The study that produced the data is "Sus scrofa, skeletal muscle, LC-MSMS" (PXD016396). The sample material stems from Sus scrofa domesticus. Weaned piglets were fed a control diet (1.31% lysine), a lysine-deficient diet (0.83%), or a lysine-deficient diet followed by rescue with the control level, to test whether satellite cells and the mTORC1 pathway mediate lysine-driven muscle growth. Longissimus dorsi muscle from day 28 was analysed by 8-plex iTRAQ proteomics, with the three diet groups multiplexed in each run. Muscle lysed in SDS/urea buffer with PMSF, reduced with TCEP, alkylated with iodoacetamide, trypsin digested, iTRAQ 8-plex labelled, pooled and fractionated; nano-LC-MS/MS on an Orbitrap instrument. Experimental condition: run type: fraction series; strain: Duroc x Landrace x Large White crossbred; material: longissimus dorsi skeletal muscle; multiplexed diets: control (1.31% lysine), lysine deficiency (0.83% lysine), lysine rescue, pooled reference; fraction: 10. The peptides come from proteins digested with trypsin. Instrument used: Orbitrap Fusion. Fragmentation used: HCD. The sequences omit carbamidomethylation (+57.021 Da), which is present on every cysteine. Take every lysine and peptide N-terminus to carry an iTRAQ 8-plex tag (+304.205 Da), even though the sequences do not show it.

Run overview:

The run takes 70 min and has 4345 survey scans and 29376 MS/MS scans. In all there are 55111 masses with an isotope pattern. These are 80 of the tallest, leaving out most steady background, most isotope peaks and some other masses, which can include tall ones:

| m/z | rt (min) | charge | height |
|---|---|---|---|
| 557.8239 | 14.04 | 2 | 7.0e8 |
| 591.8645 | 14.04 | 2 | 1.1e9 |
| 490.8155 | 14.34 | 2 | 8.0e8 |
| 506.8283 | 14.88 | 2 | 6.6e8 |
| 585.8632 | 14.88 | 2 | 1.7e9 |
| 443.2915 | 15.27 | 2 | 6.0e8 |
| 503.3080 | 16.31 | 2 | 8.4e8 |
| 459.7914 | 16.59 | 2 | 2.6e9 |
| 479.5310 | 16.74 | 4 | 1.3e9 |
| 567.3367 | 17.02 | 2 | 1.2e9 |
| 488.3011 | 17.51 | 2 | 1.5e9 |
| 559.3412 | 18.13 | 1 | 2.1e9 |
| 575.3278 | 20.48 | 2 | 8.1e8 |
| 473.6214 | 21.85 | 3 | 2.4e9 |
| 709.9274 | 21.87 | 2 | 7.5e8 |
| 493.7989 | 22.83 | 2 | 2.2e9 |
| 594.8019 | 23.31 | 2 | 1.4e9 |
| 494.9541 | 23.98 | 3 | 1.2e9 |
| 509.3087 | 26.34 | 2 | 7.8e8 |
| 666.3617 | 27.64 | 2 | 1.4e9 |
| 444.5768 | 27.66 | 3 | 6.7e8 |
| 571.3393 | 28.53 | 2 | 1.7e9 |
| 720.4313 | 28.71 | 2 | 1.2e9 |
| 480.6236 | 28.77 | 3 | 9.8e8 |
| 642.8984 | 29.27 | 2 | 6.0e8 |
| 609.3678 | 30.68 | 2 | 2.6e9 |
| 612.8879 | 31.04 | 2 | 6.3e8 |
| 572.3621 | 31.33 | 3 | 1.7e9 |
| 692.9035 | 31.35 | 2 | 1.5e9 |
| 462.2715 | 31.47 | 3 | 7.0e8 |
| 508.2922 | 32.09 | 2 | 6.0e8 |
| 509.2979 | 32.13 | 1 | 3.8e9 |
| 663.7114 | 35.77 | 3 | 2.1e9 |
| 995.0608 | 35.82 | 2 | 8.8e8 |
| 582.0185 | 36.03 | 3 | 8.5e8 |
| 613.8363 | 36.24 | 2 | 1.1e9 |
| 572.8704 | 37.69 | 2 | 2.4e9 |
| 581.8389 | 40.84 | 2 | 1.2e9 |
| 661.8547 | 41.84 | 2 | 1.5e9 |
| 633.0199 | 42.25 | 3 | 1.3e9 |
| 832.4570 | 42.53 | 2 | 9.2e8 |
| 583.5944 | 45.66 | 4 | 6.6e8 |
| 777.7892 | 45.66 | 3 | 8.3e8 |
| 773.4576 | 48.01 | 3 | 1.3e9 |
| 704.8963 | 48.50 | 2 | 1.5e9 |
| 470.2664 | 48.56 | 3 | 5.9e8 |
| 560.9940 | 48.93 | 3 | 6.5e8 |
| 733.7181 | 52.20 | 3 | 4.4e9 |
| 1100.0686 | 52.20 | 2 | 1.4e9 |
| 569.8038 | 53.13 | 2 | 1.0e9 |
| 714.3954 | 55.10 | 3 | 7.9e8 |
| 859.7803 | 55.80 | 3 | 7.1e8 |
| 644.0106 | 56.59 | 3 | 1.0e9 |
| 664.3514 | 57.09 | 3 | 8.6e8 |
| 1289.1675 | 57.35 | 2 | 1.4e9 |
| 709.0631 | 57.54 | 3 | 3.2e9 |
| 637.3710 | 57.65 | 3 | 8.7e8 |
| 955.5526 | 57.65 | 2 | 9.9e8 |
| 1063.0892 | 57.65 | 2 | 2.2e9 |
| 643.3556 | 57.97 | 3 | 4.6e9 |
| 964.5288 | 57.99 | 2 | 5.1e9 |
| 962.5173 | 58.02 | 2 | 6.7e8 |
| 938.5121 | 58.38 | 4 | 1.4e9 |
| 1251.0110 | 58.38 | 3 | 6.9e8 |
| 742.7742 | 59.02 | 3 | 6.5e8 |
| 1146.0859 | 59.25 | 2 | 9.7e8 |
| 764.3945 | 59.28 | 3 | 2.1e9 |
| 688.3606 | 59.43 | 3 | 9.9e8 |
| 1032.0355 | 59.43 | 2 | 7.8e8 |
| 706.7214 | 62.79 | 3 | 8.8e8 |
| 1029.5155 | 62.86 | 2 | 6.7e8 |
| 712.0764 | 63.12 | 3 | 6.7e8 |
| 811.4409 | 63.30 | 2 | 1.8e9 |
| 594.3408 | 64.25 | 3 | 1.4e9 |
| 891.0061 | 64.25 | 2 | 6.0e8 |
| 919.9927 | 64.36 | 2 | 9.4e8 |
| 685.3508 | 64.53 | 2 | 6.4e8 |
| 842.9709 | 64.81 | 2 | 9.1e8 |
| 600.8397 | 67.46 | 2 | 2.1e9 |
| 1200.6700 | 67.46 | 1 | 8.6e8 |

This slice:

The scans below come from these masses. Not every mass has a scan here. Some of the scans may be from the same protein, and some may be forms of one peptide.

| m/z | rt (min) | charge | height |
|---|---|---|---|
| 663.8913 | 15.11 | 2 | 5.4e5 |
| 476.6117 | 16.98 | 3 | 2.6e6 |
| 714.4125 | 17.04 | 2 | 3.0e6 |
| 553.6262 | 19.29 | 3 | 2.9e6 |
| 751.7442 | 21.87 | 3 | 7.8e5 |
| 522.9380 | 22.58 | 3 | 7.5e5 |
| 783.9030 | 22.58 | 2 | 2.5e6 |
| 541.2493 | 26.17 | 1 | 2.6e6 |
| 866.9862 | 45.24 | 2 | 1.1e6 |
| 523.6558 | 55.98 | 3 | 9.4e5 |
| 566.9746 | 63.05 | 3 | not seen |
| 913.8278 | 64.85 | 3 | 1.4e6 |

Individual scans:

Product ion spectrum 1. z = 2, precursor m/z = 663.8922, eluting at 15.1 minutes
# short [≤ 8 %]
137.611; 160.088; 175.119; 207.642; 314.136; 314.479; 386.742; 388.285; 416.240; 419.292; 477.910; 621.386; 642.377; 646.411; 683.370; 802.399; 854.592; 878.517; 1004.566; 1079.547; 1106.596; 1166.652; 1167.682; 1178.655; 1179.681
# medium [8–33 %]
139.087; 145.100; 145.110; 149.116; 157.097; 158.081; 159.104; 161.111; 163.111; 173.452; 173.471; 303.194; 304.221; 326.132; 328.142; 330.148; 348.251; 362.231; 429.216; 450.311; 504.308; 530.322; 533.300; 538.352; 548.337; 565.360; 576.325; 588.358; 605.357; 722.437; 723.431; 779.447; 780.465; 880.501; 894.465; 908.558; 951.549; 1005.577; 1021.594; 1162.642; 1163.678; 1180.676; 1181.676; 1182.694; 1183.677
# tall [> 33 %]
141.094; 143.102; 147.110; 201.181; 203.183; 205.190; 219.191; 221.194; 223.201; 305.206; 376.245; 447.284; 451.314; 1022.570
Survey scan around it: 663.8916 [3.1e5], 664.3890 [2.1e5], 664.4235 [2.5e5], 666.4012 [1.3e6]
Proposed peptides:
* AATGPSSK (0.99)
Ion assignments: 348.251 = a1, 376.245 = b1, 419.292 = a2, 447.284 = b2, 451.314 = y1, 530.322 = b3-H2O, 538.352 = y2, 548.337 = b3, 605.357 = b4, 722.437 = y4, 779.447 = y5, 880.501 = y6, 951.549 = y7

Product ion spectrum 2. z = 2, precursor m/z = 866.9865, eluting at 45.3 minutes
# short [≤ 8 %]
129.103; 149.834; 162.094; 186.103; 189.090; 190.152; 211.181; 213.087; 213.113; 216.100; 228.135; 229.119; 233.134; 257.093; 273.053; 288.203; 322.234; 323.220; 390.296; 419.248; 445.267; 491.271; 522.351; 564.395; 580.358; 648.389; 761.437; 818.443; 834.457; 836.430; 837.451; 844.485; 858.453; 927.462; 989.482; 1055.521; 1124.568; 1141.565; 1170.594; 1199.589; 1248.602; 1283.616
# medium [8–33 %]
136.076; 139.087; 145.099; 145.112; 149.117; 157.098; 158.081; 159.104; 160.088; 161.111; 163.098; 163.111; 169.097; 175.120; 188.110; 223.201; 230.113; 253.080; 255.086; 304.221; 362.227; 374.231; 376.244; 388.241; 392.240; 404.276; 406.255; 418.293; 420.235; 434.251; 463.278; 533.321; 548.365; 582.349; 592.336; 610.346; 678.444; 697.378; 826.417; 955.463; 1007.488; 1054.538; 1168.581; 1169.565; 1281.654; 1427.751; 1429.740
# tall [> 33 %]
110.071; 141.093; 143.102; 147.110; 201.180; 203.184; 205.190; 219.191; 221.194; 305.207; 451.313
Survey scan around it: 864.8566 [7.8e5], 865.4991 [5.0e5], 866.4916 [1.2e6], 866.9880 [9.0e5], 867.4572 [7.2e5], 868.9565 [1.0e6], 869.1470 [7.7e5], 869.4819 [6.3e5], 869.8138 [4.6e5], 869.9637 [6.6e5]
Proposed peptides:
* SAFSEEVNIK as its M+1 isotope (0.99)
Ion assignments: 392.240 = b1, 445.267 = b2-H2O, 451.313 = y1, 463.278 = b2, 564.395 = y2, 582.349 = a3, 592.336 = b3-H2O, 610.346 = b3, 678.444 = y3, 697.378 = b4, 826.417 = b5, 927.462 = a6, 955.463 = b6, 1054.538 = b7, 1168.581 = b8, 1281.654 = b9

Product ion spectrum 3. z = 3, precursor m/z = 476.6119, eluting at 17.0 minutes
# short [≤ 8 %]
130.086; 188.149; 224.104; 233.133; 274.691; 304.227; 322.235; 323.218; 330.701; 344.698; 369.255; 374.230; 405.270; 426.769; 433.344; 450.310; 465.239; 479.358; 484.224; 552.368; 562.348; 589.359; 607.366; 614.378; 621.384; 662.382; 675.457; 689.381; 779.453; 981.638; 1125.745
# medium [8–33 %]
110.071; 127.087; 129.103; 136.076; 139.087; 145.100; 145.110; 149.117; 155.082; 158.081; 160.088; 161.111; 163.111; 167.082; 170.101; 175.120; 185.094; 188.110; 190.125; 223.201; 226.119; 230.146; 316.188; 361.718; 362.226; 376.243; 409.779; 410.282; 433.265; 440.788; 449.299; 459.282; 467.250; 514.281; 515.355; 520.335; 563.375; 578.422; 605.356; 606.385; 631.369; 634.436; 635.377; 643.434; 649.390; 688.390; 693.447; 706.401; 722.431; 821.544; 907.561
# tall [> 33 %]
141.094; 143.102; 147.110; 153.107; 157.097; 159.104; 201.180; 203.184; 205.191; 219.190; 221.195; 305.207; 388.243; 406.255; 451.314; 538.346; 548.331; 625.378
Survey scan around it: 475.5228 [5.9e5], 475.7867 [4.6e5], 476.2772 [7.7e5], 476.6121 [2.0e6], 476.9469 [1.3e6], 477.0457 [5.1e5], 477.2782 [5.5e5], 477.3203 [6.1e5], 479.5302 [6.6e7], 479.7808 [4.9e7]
Against scan 1, this peptide measures about 101.04 Da heavier. The peaks in common include scan 1's y1, y2, y4 and y5. Moved by the same mass: that scan's b2 to 548.331 (b3 here), b4 to 706.401 (b5 here).
Proposed peptides:
* TAATGPSSK (0.99)
Ion assignments: 361.718 = y4++, 406.255 = b1, 449.299 = a2, 451.314 = y1, 459.282 = b2-H2O, 520.335 = a3, 538.346 = y2, 548.331 = b3, 607.366 = y3-H2O, 625.378 = y3, 631.369 = b4-H2O, 688.390 = b5-H2O, 706.401 = b5, 722.431 = y4, 779.453 = y5

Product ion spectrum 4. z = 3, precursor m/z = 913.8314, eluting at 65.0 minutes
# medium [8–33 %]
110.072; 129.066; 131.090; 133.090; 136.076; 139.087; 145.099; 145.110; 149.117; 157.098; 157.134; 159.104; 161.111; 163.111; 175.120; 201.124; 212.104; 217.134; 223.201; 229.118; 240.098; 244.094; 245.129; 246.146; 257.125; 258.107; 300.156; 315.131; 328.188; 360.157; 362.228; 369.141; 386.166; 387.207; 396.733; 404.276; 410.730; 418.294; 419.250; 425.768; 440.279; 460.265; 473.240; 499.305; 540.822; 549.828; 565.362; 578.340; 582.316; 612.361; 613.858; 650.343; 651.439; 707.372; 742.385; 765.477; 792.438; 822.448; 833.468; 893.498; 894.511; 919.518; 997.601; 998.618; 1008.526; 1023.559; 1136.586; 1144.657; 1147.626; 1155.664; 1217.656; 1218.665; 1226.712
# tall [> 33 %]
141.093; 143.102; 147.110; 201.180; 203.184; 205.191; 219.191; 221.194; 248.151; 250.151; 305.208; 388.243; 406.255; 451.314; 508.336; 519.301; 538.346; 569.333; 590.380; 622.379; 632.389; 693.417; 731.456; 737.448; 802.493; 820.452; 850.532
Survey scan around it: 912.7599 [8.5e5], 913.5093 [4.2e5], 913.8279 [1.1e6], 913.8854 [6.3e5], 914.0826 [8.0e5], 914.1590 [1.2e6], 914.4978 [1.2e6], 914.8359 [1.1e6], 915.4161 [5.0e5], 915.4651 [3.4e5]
Proposed peptides:
* TPM[+15.9949]GIVLDALEQQEENISK (0.99)
Ion assignments: 406.255 = b1, 451.314 = y1, 538.346 = y2, 650.343 = b3, 651.439 = y3, 707.372 = b4, 765.477 = y4, 820.452 = b5, 894.511 = y5, 919.518 = b6, 1008.526 = y15-NH3++, 1023.559 = y6, 1147.626 = b8, 1218.665 = b9

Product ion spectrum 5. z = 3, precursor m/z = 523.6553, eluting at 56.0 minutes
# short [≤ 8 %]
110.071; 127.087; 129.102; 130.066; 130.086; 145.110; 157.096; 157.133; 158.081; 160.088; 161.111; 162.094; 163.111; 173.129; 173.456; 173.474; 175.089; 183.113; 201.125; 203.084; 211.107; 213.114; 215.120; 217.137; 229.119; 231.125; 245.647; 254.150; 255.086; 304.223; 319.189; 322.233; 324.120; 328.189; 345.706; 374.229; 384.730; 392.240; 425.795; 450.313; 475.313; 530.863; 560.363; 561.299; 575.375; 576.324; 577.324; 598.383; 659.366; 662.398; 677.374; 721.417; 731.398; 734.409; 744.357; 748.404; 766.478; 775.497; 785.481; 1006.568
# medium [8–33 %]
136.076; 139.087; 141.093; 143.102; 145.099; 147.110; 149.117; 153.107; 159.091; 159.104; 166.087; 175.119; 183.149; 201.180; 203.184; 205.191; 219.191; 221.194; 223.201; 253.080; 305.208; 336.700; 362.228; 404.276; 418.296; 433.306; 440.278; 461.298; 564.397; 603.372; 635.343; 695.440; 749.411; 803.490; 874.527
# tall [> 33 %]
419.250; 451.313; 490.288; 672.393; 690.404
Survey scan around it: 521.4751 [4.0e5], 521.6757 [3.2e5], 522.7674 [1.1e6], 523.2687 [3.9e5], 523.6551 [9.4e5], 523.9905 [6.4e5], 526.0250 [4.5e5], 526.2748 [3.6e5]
Proposed peptides:
* NALSLAMLK (0.99)
Ion assignments: 305.208 = intact tag, 419.250 = b1, 433.306 = y1-H2O, 440.278 = y5++, 451.313 = y1, 490.288 = b2, 564.397 = y2, 575.375 = a3, 603.372 = b3, 672.393 = b4-H2O, 690.404 = b4, 695.440 = y3, 766.478 = y4, 775.497 = a5, 785.481 = b5-H2O, 803.490 = b5, 874.527 = b6

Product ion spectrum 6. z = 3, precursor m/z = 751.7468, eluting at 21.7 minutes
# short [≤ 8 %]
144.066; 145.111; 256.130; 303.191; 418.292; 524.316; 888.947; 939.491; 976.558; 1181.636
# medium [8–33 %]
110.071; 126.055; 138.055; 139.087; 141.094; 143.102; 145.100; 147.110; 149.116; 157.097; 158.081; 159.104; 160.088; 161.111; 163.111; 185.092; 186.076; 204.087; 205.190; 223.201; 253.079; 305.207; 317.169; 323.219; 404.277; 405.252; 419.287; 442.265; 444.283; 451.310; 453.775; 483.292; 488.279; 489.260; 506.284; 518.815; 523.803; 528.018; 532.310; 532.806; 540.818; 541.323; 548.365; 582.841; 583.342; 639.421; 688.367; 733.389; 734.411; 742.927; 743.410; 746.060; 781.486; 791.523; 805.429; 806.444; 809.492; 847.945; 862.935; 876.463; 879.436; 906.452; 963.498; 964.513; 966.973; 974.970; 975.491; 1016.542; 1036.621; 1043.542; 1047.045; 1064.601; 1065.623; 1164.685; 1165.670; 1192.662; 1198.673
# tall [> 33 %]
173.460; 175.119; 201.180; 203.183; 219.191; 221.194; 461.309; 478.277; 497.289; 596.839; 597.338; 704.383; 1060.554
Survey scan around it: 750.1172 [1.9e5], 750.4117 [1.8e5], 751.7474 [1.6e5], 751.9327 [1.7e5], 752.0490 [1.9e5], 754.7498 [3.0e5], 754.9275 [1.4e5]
Proposed peptides:
* RPPPGPSAQPSATPTPPHR as its M+1 isotope (0.99)
Ion assignments: 110.071 = imm(H), 175.119 = y1, 256.130 = internal PSA, 405.252 = b5++, 453.775 = b6++, 461.309 = b1, 488.279 = b7-H2O++, 489.260 = y4-NH3, 497.289 = b7++, 506.284 = y4, 523.803 = b8-H2O++, 532.806 = b8++, 596.839 = b9++, 597.338 = b9++ isotope, 704.383 = y6, 805.429 = y7, 809.492 = b5, 847.945 = y17++, 876.463 = y8, 963.498 = y9, 976.558 = b7-NH3, 1036.621 = a8, 1043.542 = y10-NH3, 1060.554 = y10, 1064.601 = b8, 1192.662 = b9

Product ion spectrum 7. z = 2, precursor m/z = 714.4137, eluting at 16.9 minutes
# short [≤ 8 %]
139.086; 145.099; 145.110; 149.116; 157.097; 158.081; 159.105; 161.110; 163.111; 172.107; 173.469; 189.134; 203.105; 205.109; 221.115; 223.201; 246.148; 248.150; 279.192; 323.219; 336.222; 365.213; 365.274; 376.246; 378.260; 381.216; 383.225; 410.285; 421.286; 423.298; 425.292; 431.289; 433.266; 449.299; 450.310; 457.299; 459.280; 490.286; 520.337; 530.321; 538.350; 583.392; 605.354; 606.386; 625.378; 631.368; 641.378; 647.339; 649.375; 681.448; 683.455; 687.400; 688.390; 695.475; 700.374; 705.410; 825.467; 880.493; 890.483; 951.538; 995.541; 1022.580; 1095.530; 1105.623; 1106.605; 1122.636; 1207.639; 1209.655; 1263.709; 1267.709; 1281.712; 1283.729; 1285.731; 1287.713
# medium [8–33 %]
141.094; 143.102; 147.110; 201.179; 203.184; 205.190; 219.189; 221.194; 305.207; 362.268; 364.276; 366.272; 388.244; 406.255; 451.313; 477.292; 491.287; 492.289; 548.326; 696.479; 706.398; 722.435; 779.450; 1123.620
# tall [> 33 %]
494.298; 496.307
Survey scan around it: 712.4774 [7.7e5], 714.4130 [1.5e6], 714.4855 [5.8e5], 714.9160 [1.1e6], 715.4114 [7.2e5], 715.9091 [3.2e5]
The same neutral mass as scan 3, at another charge and at about the same time. Shared peaks include scan 3's b1, b3, b5, y1, y2, y3, y4 and y5.
Proposed peptides:
* TAATGPSSK (0.99)
Ion assignments: 378.260 = a1, 406.255 = b1, 449.299 = a2, 451.313 = y1, 459.280 = b2-H2O, 477.292 = b2, 520.337 = a3, 530.321 = b3-H2O, 538.350 = y2, 548.326 = b3, 625.378 = y3, 631.368 = b4-H2O, 649.375 = b4, 688.390 = b5-H2O, 705.410 = precursor-H2O++, 706.398 = b5, 722.435 = y4, 779.450 = y5, 880.493 = y6, 890.483 = b7, 951.538 = y7, 1022.580 = y8

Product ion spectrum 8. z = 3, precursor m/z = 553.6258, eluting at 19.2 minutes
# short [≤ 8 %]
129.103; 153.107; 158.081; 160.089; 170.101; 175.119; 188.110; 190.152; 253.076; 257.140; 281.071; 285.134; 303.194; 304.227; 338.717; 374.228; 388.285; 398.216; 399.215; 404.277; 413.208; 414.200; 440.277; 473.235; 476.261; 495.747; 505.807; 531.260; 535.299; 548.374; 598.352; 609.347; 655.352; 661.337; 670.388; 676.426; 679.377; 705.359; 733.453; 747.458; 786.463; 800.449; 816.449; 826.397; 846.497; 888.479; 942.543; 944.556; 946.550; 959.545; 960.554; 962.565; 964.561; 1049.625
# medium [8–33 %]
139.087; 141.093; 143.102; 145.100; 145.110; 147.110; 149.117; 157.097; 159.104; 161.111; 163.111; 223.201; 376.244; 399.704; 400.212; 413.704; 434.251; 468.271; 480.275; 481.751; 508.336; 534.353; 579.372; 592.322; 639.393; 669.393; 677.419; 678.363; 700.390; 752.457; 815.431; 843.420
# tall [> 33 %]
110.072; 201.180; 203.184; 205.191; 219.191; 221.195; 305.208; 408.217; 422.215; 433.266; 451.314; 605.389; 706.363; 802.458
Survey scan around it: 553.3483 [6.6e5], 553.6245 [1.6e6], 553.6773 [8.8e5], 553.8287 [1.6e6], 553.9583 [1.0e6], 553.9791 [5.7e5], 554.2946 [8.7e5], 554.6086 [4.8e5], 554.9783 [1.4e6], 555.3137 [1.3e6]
Proposed peptides:
* ETGNHFAM[+15.9949]K (0.99)
Ion assignments: 110.072 = imm(H), 305.208 = intact tag, 400.212 = y4-NH3++, 413.208 = b5-H2O++, 413.704 = b5-NH3++, 422.215 = b5++, 434.251 = b1, 451.314 = y1, 495.747 = b6++, 531.260 = b7++, 534.353 = y2-CH4SO, 535.299 = b2, 592.322 = b3, 598.352 = y2, 605.389 = y3-CH4SO, 669.393 = y3, 678.363 = a4, 706.363 = b4, 752.457 = y4-CH4SO, 815.431 = a5, 816.449 = y4, 826.397 = b5-NH3, 843.420 = b5

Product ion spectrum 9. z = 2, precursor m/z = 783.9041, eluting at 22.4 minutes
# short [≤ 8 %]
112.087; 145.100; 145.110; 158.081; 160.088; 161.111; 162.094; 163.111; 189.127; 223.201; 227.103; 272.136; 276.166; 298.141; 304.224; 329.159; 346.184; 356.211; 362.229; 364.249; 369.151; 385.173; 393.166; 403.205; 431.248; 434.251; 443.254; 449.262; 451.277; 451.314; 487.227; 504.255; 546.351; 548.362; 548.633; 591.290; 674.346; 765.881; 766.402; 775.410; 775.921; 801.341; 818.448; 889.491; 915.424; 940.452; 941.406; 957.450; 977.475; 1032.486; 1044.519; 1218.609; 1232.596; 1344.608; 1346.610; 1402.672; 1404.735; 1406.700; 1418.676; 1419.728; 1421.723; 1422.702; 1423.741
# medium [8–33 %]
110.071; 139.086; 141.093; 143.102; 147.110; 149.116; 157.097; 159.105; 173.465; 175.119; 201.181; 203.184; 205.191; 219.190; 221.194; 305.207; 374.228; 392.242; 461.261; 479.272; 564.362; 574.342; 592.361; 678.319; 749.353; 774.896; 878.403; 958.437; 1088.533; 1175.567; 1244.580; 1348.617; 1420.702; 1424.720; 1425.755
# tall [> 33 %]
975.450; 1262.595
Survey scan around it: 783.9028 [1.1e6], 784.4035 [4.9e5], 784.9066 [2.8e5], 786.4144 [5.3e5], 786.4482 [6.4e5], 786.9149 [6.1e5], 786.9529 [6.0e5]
Proposed peptides:
* SSLPEASSTGGNR (0.99)
Ion assignments: 112.087 = imm(R-NH3), 175.119 = y1, 272.136 = y2-NH3, 298.141 = internal PEA, 329.159 = y3-NH3, 346.184 = y3, 364.249 = a1, 385.173 = internal PEAS, 392.242 = b1, 403.205 = y4, 451.277 = a2, 461.261 = b2-H2O, 479.272 = b2, 487.227 = y5-NH3, 504.255 = y5, 564.362 = a3, 591.290 = y6, 592.361 = b3, 678.319 = y7, 749.353 = y8, 774.896 = precursor-H2O++, 818.448 = b5, 878.403 = y9, 889.491 = b6, 957.450 = y10-H2O, 975.450 = y10, 1088.533 = y11, 1175.567 = y12

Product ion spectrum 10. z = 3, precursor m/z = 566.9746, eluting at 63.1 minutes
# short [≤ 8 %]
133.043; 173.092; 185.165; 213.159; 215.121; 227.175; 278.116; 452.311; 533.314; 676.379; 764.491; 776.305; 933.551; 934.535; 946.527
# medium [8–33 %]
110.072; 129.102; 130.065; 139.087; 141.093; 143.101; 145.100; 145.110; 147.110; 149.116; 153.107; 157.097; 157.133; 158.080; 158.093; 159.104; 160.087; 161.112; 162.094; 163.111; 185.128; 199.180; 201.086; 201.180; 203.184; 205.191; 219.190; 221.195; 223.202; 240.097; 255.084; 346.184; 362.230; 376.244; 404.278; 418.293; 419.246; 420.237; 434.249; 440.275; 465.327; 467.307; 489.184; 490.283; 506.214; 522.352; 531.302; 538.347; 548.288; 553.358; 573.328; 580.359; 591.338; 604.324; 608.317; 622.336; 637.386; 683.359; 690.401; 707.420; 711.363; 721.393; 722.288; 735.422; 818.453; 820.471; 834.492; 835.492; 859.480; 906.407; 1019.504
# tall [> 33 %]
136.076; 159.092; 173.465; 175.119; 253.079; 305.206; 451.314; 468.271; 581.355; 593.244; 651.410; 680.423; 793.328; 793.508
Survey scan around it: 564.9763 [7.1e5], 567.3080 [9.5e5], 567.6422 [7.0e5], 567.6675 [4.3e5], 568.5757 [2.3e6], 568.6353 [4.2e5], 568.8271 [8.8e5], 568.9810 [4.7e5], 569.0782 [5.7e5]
Proposed peptides:
* YLVLIAESCGNR (0.99)
Ion assignments: 133.043 = imm(C(cam)), 136.076 = imm(Y), 158.093 = y1-NH3, 175.119 = y1, 346.184 = y3, 440.275 = a1, 468.271 = b1, 489.184 = y4-NH3, 506.214 = y4, 553.358 = a2, 581.355 = b2, 593.244 = y5, 680.423 = b3, 722.288 = y6, 776.305 = y7-NH3, 793.328 = y7, 793.508 = b4, 906.407 = y8, 1019.504 = y9

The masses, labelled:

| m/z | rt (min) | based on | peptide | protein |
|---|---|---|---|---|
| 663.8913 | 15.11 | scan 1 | AATGPSSK | SPEG |
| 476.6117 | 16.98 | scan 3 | TAATGPSSK | SPEG |
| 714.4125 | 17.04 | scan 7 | TAATGPSSK | SPEG |
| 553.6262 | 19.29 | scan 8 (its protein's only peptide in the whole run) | ETGNHFAM[+15.9949]K | PRKACA (rests on one peptide) |
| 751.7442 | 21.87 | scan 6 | RPPPGPSAQPSATPTPPHR as its M+1 isotope | SPEG |
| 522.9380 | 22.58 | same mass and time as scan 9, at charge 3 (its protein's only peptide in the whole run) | SSLPEASSTGGNR | PROB1 (rests on one peptide) |
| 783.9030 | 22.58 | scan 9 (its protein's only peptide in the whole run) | SSLPEASSTGGNR | PROB1 (rests on one peptide) |
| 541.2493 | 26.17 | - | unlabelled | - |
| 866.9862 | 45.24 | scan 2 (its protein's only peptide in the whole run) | SAFSEEVNIK as its M+1 isotope | FLOT2 (rests on one peptide) |
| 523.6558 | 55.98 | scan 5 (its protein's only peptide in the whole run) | NALSLAMLK | Enoyl-CoA hydratase domain-containing protein 3, mitochondrial (A0A8D1RLV1) (rests on one peptide) |
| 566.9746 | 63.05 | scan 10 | YLVLIAESCGNR | SPEG |
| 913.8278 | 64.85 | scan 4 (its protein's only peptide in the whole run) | TPM[+15.9949]GIVLDALEQQEENISK | ARL6IP5 (rests on one peptide) |

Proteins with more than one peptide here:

- Scans 1, 3, 6, 7 and 10: 4 peptides of non-specific serine/threonine protein kinase (SPEG, A0A8D0NHJ2). These scans cover residues 316-334, 1156-1164 and 3035-3046 of its 3268 residues.